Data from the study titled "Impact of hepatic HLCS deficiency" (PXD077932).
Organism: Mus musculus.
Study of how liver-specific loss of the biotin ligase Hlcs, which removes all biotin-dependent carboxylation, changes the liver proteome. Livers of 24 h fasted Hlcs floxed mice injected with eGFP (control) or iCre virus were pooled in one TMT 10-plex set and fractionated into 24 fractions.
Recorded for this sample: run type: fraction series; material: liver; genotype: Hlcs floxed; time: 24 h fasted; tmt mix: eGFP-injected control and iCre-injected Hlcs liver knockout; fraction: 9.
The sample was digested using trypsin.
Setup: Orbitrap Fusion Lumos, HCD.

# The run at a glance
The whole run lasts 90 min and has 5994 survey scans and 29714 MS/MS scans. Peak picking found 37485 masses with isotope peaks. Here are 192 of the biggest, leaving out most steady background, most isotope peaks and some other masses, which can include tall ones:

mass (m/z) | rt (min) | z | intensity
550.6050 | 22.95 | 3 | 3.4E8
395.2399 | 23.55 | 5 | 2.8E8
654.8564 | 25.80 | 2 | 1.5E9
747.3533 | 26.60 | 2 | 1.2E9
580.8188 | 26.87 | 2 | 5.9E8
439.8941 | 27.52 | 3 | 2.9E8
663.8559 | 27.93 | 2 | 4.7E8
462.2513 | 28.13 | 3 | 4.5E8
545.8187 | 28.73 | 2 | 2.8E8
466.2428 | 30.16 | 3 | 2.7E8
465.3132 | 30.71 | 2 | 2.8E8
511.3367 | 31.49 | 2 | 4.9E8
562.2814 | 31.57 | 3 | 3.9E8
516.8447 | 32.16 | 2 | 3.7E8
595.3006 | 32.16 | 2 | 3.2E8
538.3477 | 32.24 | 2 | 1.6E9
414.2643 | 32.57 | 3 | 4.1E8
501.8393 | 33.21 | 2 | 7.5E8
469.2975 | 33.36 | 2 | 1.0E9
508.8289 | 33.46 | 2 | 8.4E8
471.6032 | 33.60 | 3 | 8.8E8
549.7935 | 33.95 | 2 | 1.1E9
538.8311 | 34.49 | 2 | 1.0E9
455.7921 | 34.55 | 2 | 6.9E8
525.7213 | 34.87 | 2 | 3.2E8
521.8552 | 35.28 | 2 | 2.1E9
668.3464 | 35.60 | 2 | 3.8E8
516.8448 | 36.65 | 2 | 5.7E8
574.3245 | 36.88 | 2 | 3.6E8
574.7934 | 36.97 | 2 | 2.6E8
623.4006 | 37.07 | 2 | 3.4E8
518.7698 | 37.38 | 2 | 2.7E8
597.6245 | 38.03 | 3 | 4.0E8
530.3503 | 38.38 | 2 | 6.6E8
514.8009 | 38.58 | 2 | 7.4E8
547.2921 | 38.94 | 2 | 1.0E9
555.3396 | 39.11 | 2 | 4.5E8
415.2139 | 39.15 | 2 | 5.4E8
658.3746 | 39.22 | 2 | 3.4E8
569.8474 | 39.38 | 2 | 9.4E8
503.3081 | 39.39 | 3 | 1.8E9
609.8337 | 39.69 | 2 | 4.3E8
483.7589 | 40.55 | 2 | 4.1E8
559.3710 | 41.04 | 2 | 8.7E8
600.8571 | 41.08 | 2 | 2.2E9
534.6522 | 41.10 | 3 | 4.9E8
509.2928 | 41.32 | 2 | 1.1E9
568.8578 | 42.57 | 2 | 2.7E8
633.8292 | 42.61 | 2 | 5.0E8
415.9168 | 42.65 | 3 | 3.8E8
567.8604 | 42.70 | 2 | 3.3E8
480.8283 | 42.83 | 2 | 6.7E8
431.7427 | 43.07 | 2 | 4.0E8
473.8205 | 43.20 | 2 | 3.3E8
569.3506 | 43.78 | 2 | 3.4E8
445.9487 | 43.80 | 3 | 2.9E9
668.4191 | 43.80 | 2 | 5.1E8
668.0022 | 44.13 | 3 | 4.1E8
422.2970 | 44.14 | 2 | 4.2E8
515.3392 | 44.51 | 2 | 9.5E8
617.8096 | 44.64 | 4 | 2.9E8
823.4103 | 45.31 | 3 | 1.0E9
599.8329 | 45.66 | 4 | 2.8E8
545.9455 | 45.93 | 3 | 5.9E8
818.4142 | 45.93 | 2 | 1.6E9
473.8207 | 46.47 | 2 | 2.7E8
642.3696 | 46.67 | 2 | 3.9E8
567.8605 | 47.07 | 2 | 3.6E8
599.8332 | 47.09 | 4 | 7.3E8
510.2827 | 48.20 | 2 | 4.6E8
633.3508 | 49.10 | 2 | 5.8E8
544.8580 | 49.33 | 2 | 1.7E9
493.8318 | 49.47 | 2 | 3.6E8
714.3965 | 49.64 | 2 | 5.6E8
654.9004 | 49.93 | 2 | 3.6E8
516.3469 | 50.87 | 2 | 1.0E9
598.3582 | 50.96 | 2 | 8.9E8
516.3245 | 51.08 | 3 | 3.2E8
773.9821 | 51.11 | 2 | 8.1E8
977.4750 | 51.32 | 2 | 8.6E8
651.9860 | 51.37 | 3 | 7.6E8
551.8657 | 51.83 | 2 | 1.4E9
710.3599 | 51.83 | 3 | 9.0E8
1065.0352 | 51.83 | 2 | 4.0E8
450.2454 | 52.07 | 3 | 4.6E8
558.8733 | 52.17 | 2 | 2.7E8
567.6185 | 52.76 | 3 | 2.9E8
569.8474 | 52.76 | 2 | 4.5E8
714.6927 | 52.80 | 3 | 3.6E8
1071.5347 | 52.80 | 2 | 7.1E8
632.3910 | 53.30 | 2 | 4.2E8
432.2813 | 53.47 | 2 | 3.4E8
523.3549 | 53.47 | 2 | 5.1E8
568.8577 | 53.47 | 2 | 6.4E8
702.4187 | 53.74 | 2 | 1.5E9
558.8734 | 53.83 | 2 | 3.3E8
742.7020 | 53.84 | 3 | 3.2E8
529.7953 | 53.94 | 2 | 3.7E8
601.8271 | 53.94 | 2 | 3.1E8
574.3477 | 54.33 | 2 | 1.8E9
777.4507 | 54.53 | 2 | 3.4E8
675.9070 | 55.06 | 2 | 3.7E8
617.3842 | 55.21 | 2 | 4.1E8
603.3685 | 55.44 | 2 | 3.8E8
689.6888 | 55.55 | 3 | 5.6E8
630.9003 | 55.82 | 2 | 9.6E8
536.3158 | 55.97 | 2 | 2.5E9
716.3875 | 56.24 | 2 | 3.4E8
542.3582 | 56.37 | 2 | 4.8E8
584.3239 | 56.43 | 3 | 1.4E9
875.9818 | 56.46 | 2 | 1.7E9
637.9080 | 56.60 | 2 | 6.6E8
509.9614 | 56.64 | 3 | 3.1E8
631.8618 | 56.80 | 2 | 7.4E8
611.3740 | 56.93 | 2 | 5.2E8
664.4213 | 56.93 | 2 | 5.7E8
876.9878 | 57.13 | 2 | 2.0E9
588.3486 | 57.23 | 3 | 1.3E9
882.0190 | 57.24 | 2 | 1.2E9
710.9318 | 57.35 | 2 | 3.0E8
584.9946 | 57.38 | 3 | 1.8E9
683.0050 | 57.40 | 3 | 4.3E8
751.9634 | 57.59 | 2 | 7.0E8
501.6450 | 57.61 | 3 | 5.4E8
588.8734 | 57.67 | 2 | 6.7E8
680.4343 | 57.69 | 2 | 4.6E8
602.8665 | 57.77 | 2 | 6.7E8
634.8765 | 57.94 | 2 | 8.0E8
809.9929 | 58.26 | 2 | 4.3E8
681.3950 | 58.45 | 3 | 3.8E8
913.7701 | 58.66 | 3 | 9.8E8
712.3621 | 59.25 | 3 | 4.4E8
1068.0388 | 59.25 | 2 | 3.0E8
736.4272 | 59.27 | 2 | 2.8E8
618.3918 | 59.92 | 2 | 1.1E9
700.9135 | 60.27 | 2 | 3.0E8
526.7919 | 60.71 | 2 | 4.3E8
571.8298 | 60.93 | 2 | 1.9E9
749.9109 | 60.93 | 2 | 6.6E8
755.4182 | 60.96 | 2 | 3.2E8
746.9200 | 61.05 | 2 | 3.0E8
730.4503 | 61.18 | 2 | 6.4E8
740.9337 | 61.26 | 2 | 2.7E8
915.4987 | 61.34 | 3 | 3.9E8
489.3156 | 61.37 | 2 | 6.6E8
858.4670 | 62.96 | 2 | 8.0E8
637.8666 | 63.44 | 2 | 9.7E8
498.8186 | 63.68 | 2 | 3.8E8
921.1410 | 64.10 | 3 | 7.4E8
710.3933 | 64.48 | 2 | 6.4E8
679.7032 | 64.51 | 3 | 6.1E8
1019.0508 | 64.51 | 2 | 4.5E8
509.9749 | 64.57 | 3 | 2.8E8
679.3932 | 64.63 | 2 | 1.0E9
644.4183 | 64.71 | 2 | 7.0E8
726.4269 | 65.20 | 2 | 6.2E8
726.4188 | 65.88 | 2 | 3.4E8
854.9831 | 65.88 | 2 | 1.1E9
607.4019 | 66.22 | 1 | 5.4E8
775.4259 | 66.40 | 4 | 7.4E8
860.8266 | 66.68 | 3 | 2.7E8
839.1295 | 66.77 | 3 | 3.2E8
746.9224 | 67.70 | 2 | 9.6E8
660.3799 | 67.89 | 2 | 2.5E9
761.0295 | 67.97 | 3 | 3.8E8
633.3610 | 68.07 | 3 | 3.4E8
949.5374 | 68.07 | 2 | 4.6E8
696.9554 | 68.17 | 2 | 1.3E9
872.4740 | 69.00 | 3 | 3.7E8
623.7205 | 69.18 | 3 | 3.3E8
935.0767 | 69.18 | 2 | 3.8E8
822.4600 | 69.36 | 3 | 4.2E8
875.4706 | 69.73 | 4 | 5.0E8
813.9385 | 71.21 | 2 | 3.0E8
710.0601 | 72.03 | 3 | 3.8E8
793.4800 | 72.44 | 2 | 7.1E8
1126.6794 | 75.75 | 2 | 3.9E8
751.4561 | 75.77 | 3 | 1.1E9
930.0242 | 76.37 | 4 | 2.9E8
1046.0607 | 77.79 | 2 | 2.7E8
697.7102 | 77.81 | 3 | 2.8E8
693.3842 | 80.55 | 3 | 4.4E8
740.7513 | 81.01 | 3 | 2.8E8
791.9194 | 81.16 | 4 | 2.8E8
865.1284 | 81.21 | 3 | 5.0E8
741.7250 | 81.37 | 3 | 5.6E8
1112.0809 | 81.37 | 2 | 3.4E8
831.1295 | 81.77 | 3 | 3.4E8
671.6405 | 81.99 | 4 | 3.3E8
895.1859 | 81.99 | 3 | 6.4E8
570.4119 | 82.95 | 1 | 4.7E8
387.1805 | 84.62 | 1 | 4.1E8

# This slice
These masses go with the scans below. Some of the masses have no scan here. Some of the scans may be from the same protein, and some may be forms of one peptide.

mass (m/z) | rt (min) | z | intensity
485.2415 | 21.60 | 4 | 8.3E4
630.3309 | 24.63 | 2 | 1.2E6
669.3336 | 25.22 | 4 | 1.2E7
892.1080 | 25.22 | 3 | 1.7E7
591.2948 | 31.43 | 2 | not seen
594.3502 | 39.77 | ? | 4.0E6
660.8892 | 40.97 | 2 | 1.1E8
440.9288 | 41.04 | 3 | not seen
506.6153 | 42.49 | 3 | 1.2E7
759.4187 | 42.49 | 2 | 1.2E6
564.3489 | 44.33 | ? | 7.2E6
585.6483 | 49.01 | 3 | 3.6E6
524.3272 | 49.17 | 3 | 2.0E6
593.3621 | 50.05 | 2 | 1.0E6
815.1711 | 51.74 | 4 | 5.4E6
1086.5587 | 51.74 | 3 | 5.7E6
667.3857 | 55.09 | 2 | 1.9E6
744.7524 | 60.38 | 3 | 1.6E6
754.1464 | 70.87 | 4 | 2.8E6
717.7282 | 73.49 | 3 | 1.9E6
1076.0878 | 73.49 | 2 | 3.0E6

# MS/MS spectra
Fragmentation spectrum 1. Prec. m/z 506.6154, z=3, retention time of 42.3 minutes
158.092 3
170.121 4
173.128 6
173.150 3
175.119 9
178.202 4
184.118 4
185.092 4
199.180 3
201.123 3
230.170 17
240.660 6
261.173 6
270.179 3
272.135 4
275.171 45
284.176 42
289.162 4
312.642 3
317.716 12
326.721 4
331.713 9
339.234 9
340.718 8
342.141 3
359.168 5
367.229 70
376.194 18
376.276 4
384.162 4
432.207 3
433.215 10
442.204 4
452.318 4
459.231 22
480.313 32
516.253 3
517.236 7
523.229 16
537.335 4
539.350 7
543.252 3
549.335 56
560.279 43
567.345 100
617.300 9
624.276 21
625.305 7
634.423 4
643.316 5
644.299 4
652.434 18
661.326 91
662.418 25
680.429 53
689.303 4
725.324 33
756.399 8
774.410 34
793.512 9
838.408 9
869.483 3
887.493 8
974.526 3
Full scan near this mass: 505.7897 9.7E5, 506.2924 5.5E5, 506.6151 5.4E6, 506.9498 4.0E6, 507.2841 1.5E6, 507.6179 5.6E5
Labelled peaks: 158.092 y1-NH3, 173.128 LS-CO internal, 175.119 y1, 184.118 b1 2+, 201.123 LS internal, 230.170 intact tag, 240.660 b2 2+, 272.135 y2-NH3, 275.171 b3-H2O 2+, 284.176 b3 2+, 289.162 y2, 312.642 y5 2+, 331.713 b4-H2O 2+, 339.234 a1, 340.718 b4 2+, 359.168 y3-NH3, 367.229 b1, 376.194 y3, 452.318 a2, 459.231 y4-CH4SO, 480.313 b2, 523.229 y4, 539.350 a3, 549.335 b3-H2O, 560.279 y5-CH4SO, 567.345 b3, 624.276 y5, 652.434 a4, 661.326 y6-CH4SO, 662.418 b4-H2O, 680.429 b4, 725.324 y6, 774.410 y7-CH4SO, 793.512 b5, 838.408 y7, 887.493 y8-CH4SO, 974.526 y9-CH4SO
Peptide: [TMT6plex]-HLSLLTTM[Oxidation]SNR
Assignment confidence: confident, 99%
Source protein: Vitamin D-binding protein (Gc, P21614)

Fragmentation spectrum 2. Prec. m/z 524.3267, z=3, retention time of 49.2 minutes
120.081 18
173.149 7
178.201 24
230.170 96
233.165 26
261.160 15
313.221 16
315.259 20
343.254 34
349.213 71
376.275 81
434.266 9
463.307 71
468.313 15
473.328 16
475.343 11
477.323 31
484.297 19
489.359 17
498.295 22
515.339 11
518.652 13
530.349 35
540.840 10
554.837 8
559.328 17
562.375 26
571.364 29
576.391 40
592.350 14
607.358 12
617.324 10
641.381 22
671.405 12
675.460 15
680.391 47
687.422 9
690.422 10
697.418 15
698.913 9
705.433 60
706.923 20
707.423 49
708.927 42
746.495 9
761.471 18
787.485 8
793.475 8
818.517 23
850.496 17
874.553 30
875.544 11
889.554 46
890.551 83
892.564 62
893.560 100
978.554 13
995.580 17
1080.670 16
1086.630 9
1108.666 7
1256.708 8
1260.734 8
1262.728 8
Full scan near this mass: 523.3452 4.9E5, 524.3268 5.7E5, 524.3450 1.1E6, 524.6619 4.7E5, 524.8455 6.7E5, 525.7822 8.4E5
Labelled peaks: 230.170 intact tag, 349.213 b4 2+, 376.275 y1, 434.266 b6 2+, 463.307 y2, 468.313 b2-NH3, 498.295 b7 2+, 518.652 p-NH3 3+, 554.837 b8 2+, 576.391 y3, 680.391 b4-NH3, 687.422 y4-NH3, 697.418 b4, 761.471 y5, 793.475 b5-NH3, 850.496 b6-NH3, 874.553 y6, 978.554 b7-NH3, 995.580 b7, 1080.670 a8, 1086.630 y8, 1108.666 b8
Peptide: [TMT6plex]-VRPDLGQLSK[TMT6plex]
Assignment confidence: confident, 99%
Source protein: NADH dehydrogenase [ubiquinone] 1 alpha subcomplex subunit 8 (Ndufa8, Q9DCJ5)

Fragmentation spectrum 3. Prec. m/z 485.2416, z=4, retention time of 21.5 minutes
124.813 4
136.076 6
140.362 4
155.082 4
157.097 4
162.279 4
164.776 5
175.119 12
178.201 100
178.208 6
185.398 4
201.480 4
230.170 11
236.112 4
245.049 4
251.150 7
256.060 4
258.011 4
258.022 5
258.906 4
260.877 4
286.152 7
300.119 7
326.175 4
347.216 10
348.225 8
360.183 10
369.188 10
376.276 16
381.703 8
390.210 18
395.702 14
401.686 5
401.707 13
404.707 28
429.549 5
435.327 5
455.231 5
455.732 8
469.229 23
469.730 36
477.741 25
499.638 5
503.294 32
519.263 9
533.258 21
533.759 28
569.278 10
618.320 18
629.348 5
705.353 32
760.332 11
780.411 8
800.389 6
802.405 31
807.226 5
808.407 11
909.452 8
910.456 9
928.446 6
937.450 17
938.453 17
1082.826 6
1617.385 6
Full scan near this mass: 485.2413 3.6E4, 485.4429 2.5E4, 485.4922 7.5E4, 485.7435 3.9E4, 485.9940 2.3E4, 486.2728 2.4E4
Labelled peaks: 175.119 y1, 251.150 b2, 286.152 y2-NH3, 300.119 PSD internal, 360.183 b6-H2O 2+, 369.188 b6 2+, 390.210 y3, 395.702 b7-H2O 2+, 401.707 y7 2+, 404.707 b7 2+, 469.229 b8 2+, 503.294 y4, 533.258 b9 2+, 533.759 b9 2+ 13C, 618.320 y5, 705.353 y6, 780.411 a7, 802.405 y7, 808.407 b7, 909.452 a8, 910.456 a8 13C, 937.450 b8, 938.453 b8 13C
Peptide: HLRDQSAEQAPSDLSQR
Assignment confidence: confident, 99%
Source protein: Deubiquitinating protein VCPIP1 (Vcpip1, Q8CDG3)

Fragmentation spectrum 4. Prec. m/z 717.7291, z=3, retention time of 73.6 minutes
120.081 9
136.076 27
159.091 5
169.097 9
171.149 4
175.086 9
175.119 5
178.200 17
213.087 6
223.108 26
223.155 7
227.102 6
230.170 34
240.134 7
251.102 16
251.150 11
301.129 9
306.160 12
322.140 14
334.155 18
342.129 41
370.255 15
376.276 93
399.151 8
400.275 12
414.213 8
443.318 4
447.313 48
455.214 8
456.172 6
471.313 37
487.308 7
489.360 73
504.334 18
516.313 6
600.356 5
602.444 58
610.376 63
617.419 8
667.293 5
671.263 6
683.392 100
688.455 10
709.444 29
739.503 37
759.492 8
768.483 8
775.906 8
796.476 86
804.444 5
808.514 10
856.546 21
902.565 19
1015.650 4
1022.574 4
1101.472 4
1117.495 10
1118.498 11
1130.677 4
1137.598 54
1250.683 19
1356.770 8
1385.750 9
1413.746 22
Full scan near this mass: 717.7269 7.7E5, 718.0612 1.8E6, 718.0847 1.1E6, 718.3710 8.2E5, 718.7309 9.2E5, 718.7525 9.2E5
Labelled peaks: 120.081 imm F, 136.076 imm Y, 159.091 imm W, 230.170 intact tag, 306.160 a2, 334.155 b2, 376.276 y1, 399.151 PDAD internal, 447.313 y2, 610.376 y3, 709.444 y4, 808.514 y5, 1117.495 b10, 1118.498 b10 13C
Peptide: FWITNGPDADILVVYAK[TMT6plex]
Assignment confidence: fairly confident, 90%
Source protein: Isovaleryl-CoA dehydrogenase, mitochondrial (Ivd, Q9JHI5)

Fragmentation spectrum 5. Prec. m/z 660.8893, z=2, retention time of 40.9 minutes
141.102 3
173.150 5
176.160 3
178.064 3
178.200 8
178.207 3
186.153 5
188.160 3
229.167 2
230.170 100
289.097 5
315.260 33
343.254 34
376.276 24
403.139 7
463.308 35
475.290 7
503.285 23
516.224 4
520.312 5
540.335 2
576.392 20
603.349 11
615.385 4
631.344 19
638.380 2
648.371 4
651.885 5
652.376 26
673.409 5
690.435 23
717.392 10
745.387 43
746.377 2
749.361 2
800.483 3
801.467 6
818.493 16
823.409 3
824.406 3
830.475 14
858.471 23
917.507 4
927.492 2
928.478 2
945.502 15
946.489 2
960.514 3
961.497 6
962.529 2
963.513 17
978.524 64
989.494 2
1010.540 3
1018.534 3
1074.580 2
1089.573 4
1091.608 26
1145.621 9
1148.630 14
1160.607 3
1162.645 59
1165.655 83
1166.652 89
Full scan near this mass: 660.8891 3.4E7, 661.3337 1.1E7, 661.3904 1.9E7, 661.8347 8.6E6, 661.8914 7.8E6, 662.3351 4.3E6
Labelled peaks: 230.170 intact tag, 289.097 C[Carbamidomethyl]Q internal, 315.260 a1, 343.254 b1, 376.276 y1, 403.139 C[Carbamidomethyl]QN internal, 463.308 y2, 475.290 a2, 503.285 b2, 516.224 C[Carbamidomethyl]QNL internal, 576.392 y3, 603.349 a3, 631.344 b3, 651.885 p-H2O 2+, 652.376 p-NH3 2+, 673.409 y4-NH3, 690.435 y4, 717.392 a4, 745.387 b4, 800.483 y5-H2O, 801.467 y5-NH3, 818.493 y5, 830.475 a5, 858.471 b5, 917.507 a6, 927.492 b6-H2O, 928.478 b6-NH3, 945.502 b6, 960.514 y6-H2O, 961.497 y6-NH3, 978.524 y6
Peptide: [TMT6plex]-IC[Carbamidomethyl]QNLSK[TMT6plex]
Assignment confidence: confident, 99%
Source protein: Vitamin D-binding protein (Gc, P21614)

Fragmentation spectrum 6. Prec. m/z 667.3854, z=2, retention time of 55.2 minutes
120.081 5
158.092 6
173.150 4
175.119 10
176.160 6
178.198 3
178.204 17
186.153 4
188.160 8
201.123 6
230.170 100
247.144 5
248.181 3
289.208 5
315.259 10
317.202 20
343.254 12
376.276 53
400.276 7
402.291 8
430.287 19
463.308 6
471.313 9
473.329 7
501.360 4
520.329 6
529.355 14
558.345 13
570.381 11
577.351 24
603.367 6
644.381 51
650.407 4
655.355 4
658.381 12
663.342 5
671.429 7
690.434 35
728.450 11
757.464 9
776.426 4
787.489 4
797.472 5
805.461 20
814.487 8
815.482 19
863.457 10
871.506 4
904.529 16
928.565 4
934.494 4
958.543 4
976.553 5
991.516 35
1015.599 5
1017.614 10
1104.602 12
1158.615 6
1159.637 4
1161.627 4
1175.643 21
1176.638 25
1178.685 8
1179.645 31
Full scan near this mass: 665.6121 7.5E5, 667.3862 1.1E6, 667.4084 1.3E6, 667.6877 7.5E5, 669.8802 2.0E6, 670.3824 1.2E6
Labelled peaks: 158.092 y1-NH3, 175.119 y1, 230.170 intact tag, 315.259 a1, 343.254 b1, 400.276 b2, 471.313 b3, 558.345 b4, 658.381 p-H2O 2+, 663.342 y7, 671.429 b5, 728.450 b6, 776.426 y8, 787.489 a7, 797.472 b7-H2O, 815.482 b7, 863.457 y9, 928.565 b8, 934.494 y10, 991.516 y11, 1015.599 b9
Peptide: [TMT6plex]-LGASLGSLSSGR
Assignment confidence: confident, 99%
Source protein: Peroxisomal acyl-coenzyme A oxidase 3 (Acox3, Q9EPL9)

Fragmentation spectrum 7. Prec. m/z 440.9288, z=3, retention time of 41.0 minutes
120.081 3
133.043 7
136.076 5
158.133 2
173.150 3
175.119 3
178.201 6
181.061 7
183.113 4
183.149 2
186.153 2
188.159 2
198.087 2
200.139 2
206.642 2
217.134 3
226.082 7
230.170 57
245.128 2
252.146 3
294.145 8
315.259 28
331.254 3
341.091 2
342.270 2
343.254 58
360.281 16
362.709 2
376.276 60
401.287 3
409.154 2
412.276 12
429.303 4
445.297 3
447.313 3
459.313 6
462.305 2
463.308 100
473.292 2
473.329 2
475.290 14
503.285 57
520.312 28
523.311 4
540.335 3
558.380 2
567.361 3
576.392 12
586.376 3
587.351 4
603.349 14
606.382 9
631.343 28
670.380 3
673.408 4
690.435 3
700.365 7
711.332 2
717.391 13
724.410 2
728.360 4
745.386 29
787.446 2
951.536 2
Same neutral mass as scan 5, in a different charge state and at about the same time. The peaks in common include scan 5's b1, b2, b3, b4, y1, y2, y3 and y4.
Labelled peaks: 133.043 imm C(cam), 230.170 intact tag, 315.259 a1, 343.254 b1, 376.276 y1, 445.297 y2-H2O, 463.308 y2, 475.290 a2, 503.285 b2, 558.380 y3-H2O, 576.392 y3, 603.349 a3, 631.343 b3, 673.408 y4-NH3, 690.435 y4, 717.391 a4, 728.360 b4-NH3, 745.386 b4
Peptide: [TMT6plex]-IC[Carbamidomethyl]QNLSK[TMT6plex]
Assignment confidence: confident, 99%
Source protein: Vitamin D-binding protein (Gc, P21614)

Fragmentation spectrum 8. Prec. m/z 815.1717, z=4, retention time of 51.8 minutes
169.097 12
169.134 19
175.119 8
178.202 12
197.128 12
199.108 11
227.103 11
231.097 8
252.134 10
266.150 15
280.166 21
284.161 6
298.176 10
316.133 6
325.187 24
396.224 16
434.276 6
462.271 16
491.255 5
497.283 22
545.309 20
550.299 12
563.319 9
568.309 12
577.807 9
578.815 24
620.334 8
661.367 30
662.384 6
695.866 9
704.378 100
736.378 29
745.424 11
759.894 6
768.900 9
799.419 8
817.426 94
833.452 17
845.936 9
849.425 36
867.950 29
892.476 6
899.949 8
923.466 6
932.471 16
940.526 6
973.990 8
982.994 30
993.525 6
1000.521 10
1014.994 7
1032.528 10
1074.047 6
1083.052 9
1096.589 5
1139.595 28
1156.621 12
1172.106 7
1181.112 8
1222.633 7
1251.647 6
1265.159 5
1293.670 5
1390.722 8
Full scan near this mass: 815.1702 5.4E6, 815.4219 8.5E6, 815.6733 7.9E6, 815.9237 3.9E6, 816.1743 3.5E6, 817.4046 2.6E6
Labelled peaks: 175.119 y1, 252.134 b3-H2O, 266.150 APP internal, 280.166 PVT-H2O internal, 298.176 PVT internal, 316.133 PAM[Oxidation] internal, 325.187 PVQ internal, 396.224 APVQ internal, 462.271 PPAPV internal, 491.255 y14 3+, 497.283 y5, 550.299 b6-H2O, 563.319 PPAPVT internal, 568.309 b6, 578.815 y11 2+, 704.378 y14-CH4SO 2+, 736.378 y14 2+, 799.419 y7-NH3, 817.426 y16-CH4SO 2+, 833.452 b9, 849.425 y16 2+, 867.950 y17-CH4SO 2+, 899.949 y17 2+, 982.994 y19-CH4SO 2+, 1014.994 y19 2+, 1139.595 y11-NH3, 1156.621 y11
Peptide: TAPVQAPPAPVTVTETPEPAM[Oxidation]PSGVYRPPGAR
Assignment confidence: fairly confident, 85%
Next best: TAPVQAPPAPVTVTETPEP[Oxidation]AMPSGVYRPPGAR (doubtful, 5%)
The site of the modification is ambiguous.
Source protein: Protein CDV3 (Cdv3, Q4VAA2)

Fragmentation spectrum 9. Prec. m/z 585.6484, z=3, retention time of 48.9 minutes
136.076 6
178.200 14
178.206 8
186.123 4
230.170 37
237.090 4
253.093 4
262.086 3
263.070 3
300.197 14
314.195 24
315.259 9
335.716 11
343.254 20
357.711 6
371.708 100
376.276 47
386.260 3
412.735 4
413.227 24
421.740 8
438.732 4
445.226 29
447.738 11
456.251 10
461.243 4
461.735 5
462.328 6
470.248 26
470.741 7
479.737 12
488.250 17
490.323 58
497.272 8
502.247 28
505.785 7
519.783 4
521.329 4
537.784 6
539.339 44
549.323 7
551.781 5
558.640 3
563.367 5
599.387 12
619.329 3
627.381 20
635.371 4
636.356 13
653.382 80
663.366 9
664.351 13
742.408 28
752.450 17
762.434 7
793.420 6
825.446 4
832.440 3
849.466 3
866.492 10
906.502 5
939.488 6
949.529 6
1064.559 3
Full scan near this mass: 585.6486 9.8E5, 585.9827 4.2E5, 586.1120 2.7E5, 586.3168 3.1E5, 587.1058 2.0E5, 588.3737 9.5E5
Labelled peaks: 136.076 imm Y, 230.170 intact tag, 253.093 HD internal, 262.086 M[Oxidation]N internal, 263.070 DM[Oxidation] internal, 314.195 b3 2+, 315.259 a1, 343.254 b1, 371.708 b4 2+, 376.276 y1, 445.226 b5 2+, 462.328 a2, 490.323 b2, 502.247 b6 2+, 521.329 y2-H2O, 539.339 y2, 551.781 b7 2+, 599.387 a3, 627.381 b3, 635.371 y3-H2O, 636.356 y3-NH3, 653.382 y3, 742.408 b4, 752.450 y4, 825.446 b5-CH4SO, 849.466 y5-NH3, 866.492 y5, 939.488 b6-CH4SO, 949.529 y6-CH4SO, 1064.559 y7-CH4SO
Peptide: [TMT6plex]-IFHDM[Oxidation]NVNYK[TMT6plex]
Assignment confidence: confident, 99%
Source protein: Glutaredoxin-2, mitochondrial (Glrx2, Q923X4)

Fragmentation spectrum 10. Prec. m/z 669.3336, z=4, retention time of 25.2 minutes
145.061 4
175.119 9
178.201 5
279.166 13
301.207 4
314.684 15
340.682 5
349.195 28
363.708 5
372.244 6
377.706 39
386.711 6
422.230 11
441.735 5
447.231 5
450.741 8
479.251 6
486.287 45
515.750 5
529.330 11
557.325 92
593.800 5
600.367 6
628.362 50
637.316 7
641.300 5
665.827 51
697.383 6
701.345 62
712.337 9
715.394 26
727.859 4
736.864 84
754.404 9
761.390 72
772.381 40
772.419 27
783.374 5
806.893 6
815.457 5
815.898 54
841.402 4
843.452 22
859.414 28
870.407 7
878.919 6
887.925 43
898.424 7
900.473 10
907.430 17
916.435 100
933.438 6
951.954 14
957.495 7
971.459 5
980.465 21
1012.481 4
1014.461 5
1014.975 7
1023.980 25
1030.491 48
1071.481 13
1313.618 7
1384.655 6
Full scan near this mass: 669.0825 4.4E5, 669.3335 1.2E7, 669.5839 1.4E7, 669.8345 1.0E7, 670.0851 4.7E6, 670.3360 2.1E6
Labelled peaks: 145.061 SG internal, 175.119 y1, 301.207 b1, 372.244 b2, 447.231 y5, 486.287 b3, 515.750 y12 2+, 529.330 a4, 557.325 b4, 593.800 y13 2+, 600.367 a5, 628.362 b5, 637.316 y14 2+, 665.827 y15 2+, 697.383 b6-H2O, 701.345 y16 2+, 715.394 b6, 727.859 y17-H2O 2+, 736.864 y17 2+, 754.404 b7-H2O, 761.390 y9, 772.381 y18 2+, 772.419 b7, 806.893 y19-H2O 2+, 815.457 a8, 815.898 y19 2+, 843.452 b8, 859.414 y20 2+, 878.919 y21-H2O 2+, 887.925 y21 2+, 900.473 b9, 907.430 y22-H2O 2+, 916.435 y22 2+, 933.438 y11, 951.954 y23 2+, 957.495 b10, 971.459 y24-H2O 2+, 980.465 y24 2+, 1012.481 y12-H2O, 1014.975 y25-H2O 2+, 1023.980 y25 2+, 1030.491 y12, 1313.618 y15-NH3, 1384.655 b16-NH3
Peptide: [TMT6plex]-AANAASGAGGSSAAAGSRPGDGGSLGSGAR
Assignment confidence: confident, 99%
Source protein: Protein CDV3 (Cdv3, Q4VAA2)

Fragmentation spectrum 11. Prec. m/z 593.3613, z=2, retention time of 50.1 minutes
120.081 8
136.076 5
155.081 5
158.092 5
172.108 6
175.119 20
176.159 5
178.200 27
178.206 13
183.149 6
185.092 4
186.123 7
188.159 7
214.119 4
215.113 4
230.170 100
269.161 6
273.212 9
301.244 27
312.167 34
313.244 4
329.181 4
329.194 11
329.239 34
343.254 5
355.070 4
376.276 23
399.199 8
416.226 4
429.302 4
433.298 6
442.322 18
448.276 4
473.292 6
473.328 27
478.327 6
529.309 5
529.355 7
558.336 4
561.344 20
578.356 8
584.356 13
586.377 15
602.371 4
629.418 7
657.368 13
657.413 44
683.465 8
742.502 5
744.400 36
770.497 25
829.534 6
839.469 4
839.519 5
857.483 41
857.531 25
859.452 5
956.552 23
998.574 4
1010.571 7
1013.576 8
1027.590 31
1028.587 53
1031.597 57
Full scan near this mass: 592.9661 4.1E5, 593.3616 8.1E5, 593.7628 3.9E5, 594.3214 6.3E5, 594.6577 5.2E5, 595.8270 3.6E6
Labelled peaks: 155.081 PG internal, 158.092 y1-NH3, 175.119 y1, 185.092 SP internal, 215.113 y2-NH3, 230.170 intact tag, 301.244 a1, 312.167 y3-NH3, 329.181 LSGA internal, 329.194 y3, 329.239 b1, 399.199 y4-NH3, 416.226 y4, 442.322 b2, 529.309 y5, 529.355 b3, 584.356 p-H2O 2+, 586.377 b4, 629.418 a5, 657.368 y7, 657.413 b5, 742.502 a6, 744.400 y8, 770.497 b6, 829.534 a7, 839.469 y9-H2O, 839.519 b7-H2O, 857.483 y9, 857.531 b7
Peptide: [TMT6plex]-VLSGALSPGR
Assignment confidence: confident, 99%
Source protein: Methylmalonic aciduria type A homolog, mitochondrial (Mmaa, Q8C7H1)

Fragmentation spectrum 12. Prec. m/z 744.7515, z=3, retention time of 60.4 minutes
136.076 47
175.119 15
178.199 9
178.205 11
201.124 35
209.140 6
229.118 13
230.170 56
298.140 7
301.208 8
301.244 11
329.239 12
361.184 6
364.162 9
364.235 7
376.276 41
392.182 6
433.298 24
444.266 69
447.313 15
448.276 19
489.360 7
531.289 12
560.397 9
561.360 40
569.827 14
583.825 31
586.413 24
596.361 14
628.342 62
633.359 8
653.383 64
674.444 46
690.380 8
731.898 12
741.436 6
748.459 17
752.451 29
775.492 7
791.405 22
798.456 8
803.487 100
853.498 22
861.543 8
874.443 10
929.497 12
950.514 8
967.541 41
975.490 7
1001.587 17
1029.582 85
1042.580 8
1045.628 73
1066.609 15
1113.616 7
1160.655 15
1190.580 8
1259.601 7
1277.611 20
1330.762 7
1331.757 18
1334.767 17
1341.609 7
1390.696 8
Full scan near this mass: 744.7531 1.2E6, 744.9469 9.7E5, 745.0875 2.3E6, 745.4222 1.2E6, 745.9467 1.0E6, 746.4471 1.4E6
Labelled peaks: 136.076 imm Y, 201.124 TV internal, 230.170 intact tag, 301.208 b1, 364.162 PEH internal, 376.276 y1, 433.298 y2, 448.276 b2, 561.360 b3, 583.825 b8 2+, 596.361 y3, 633.359 b9 2+, 653.383 y4, 674.444 b4, 690.380 b10 2+, 731.898 b11-H2O 2+, 752.451 y5, 775.492 a5, 803.487 b5, 853.498 y6, 950.514 y7-NH3, 967.541 y7, 1001.587 a7, 1029.582 b7, 1066.609 y8
Peptide: [TMT6plex]-AFLIEPEHVNTVGYGK[TMT6plex]
Assignment confidence: confident, 99%
Source protein: Deubiquitinating protein VCPIP1 (Vcpip1, Q8CDG3)

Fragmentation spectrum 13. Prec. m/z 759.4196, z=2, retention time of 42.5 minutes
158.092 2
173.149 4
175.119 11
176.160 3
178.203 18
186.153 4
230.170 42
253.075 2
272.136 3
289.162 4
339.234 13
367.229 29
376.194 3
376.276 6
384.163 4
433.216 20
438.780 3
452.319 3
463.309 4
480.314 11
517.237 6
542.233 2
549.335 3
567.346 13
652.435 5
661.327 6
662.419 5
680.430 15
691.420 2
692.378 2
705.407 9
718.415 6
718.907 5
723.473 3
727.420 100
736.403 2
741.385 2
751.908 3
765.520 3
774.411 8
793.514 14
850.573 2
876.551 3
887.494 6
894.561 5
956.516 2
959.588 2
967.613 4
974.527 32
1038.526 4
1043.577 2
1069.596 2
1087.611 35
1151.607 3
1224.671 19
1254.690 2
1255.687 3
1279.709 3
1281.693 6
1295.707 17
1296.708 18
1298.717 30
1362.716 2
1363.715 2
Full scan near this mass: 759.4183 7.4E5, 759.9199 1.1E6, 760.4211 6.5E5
The same neutral mass as scan 1, in a different charge state and at about the same time. Shared peaks include scan 1's b1, b2, b3, b4, b5, y1, y2 and y3.
Labelled peaks: 158.092 y1-NH3, 175.119 y1, 230.170 intact tag, 272.136 y2-NH3, 289.162 y2, 339.234 a1, 367.229 b1, 376.194 y3, 438.780 b6-H2O 2+, 452.319 a2, 480.314 b2, 549.335 b3-H2O, 567.346 b3, 652.435 a4, 661.327 y6-CH4SO, 662.419 b4-H2O, 680.430 b4, 727.420 p-CH4SO 2+, 765.520 a5, 774.411 y7-CH4SO, 793.514 b5, 876.551 b6-H2O, 887.494 y8-CH4SO, 894.561 b6, 974.527 y9-CH4SO, 1038.526 y9, 1087.611 y10-CH4SO, 1151.607 y10
Peptide: [TMT6plex]-HLSLLTTM[Oxidation]SNR
Assignment confidence: confident, 99%
Source protein: Vitamin D-binding protein (Gc, P21614)

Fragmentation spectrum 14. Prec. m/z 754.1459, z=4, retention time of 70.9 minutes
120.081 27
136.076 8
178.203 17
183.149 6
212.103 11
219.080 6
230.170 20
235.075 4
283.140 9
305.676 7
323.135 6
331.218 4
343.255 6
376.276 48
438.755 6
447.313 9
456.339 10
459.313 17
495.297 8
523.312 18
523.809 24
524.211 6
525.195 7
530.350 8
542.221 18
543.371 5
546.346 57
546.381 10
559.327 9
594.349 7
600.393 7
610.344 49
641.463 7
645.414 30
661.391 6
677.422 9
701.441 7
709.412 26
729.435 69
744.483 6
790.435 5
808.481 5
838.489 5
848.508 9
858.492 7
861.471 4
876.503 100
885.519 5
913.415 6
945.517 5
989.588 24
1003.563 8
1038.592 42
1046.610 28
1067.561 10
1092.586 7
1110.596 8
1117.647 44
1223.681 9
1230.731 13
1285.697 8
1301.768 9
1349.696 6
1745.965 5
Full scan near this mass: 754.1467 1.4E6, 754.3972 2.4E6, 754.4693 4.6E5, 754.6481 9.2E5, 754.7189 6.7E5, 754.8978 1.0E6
Labelled peaks: 120.081 imm F, 212.103 PN internal, 219.080 AM[Oxidation] internal, 230.170 intact tag, 235.075 M[Oxidation]S internal, 283.140 PNA internal, 305.676 y3 2+, 343.255 b1, 376.276 y1, 456.339 b2, 459.313 y2-CH4SO, 523.312 y2, 542.221 PNAGSD internal, 543.371 b3, 546.346 y3-CH4SO, 600.393 b4, 610.344 y3, 645.414 y4-CH4SO, 701.441 a5, 709.412 y4, 729.435 b5, 744.483 y5-CH4SO, 808.481 y5, 848.508 a6, 858.492 b6-H2O, 876.503 b6, 989.588 b7, 1003.563 y8-CH4SO, 1046.610 b8, 1067.561 y8, 1117.647 b9, 1230.731 b10, 1285.697 y11-CH4SO, 1301.768 b11, 1349.696 y11
Peptide: [TMT6plex]-LISGEFIGALAM[Oxidation]SEPNAGSDVVSM[Oxidation]K[TMT6plex]
Assignment confidence: confident, 99%
Source protein: Isovaleryl-CoA dehydrogenase, mitochondrial (Ivd, Q9JHI5)

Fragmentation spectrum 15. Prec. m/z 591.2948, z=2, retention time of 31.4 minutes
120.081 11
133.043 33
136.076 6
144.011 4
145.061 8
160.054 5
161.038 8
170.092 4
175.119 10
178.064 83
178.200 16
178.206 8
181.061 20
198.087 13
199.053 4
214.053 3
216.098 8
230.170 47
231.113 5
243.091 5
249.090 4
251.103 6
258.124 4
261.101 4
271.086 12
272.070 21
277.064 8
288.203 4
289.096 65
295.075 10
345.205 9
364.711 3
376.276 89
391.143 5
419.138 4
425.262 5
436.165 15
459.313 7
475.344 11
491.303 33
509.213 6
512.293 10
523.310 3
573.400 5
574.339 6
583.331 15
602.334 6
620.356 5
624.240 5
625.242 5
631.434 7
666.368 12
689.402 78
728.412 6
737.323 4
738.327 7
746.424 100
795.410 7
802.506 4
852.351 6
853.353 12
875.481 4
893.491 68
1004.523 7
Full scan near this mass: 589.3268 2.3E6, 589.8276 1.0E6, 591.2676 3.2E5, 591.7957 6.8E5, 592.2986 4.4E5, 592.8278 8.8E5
Labelled peaks: 120.081 imm F, 133.043 a1, 230.170 intact tag, 261.101 a2, 271.086 b2-H2O, 272.070 b2-NH3, 289.096 b2, 345.205 y4 2+, 364.711 y5-H2O 2+, 376.276 y1, 419.138 b3-NH3, 436.165 b3, 491.303 y2, 574.339 y3-H2O, 689.402 y4, 728.412 y5-H2O, 746.424 y5, 875.481 y6-H2O, 893.491 y6, 1004.523 y7-NH3
Peptide: C[Carbamidomethyl]QFGPTDK[TMT6plex]
Assignment confidence: confident, 99%
Source protein: Peroxisomal acyl-coenzyme A oxidase 3 (Acox3, Q9EPL9)

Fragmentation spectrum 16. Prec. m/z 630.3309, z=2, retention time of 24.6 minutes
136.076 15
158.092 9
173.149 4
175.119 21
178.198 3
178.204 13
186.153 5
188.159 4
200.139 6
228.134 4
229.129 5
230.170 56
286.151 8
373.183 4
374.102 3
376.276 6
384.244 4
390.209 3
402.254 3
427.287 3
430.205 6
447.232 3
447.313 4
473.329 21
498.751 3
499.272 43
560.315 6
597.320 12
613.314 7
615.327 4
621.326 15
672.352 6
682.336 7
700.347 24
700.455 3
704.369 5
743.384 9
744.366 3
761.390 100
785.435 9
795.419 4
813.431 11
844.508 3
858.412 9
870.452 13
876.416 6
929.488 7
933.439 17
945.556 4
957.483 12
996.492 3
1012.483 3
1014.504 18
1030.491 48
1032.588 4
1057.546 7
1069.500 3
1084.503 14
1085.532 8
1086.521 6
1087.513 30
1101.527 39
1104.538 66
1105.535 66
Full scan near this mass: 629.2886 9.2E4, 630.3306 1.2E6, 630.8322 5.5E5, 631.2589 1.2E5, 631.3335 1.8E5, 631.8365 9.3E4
Against scan 10, the neutral mass is about 1414.66 Da lighter. Recurring here: that scan's y1, y5, y9 and y11.
Labelled peaks: 158.092 y1-NH3, 175.119 y1, 229.129 y2-NH3, 230.170 intact tag, 286.151 y3-NH3, 373.183 y4-NH3, 384.244 b2, 390.209 y4, 430.205 y5-NH3, 447.232 y5, 499.272 b3, 560.315 y6, 613.314 b5, 621.326 p-H2O 2+, 672.352 a6, 682.336 b6-H2O, 700.347 b6, 704.369 y8, 743.384 y9-H2O, 744.366 y9-NH3, 761.390 y9, 785.435 a7, 795.419 b7-H2O, 813.431 b7, 858.412 y10-H2O, 870.452 b8, 876.416 y10, 929.488 a9, 933.439 y11, 957.483 b9, 996.492 b10-H2O, 1014.504 b10
Peptide: [TMT6plex]-PGDGGSLGSGAR
Assignment confidence: confident, 99%
Source protein: Protein CDV3 (Cdv3, Q4VAA2)

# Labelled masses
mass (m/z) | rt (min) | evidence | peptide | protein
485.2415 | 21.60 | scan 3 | HLRDQSAEQAPSDLSQR | Vcpip1
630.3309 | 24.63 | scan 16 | [TMT6plex]-PGDGGSLGSGAR | Cdv3
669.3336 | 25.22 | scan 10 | [TMT6plex]-AANAASGAGGSSAAAGSRPGDGGSLGSGAR | Cdv3
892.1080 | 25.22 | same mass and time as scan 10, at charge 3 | [TMT6plex]-AANAASGAGGSSAAAGSRPGDGGSLGSGAR | Cdv3
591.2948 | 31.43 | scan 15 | C[Carbamidomethyl]QFGPTDK[TMT6plex] | Acox3
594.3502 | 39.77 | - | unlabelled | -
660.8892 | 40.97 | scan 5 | [TMT6plex]-IC[Carbamidomethyl]QNLSK[TMT6plex] | Gc
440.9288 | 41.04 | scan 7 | [TMT6plex]-IC[Carbamidomethyl]QNLSK[TMT6plex] | Gc
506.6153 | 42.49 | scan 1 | [TMT6plex]-HLSLLTTM[Oxidation]SNR | Gc
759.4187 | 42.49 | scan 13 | [TMT6plex]-HLSLLTTM[Oxidation]SNR | Gc
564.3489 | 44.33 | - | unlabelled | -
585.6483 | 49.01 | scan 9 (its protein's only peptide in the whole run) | [TMT6plex]-IFHDM[Oxidation]NVNYK[TMT6plex] | Glrx2 (rests on one peptide)
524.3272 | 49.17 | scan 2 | [TMT6plex]-VRPDLGQLSK[TMT6plex] | Ndufa8
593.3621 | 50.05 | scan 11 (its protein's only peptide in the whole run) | [TMT6plex]-VLSGALSPGR | Mmaa (rests on one peptide)
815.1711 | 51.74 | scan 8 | TAPVQAPPAPVTVTETPEPAM[Oxidation]PSGVYRPPGAR (site uncertain) | Cdv3
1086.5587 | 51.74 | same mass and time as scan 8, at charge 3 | TAPVQAPPAPVTVTETPEPAM[Oxidation]PSGVYRPPGAR (site uncertain) | Cdv3
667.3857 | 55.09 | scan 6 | [TMT6plex]-LGASLGSLSSGR | Acox3
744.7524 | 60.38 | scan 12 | [TMT6plex]-AFLIEPEHVNTVGYGK[TMT6plex] | Vcpip1
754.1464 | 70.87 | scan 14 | [TMT6plex]-LISGEFIGALAM[Oxidation]SEPNAGSDVVSM[Oxidation]K[TMT6plex] | Ivd
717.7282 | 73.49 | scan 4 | FWITNGPDADILVVYAK[TMT6plex] | Ivd
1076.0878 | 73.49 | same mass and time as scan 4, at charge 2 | FWITNGPDADILVVYAK[TMT6plex] | Ivd

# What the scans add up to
- Scans 1, 5, 7 and 13: 2 peptides of Vitamin D-binding protein (Gc, P21614). These scans cover residues 208-218 and 285-291 of its 476 residues.
- Scans 3 and 12: 2 peptides of Deubiquitinating protein VCPIP1 (Vcpip1, Q8CDG3). These scans cover residues 166-181 and 1122-1138 of its 1220 residues.
- Scans 4 and 14: 2 peptides of Isovaleryl-CoA dehydrogenase, mitochondrial (Ivd, Q9JHI5). These scans cover residues 154-178 and 195-211 of its 424 residues.
- Scans 6 and 15: 2 peptides of Peroxisomal acyl-coenzyme A oxidase 3 (Acox3, Q9EPL9). These scans cover residues 297-308 and 334-341 of its 700 residues.
- Scans 8, 10 and 16: 3 peptides of Protein CDV3 (Cdv3, Q4VAA2). These scans cover residues 28-57 and 167-198 of its 281 residues.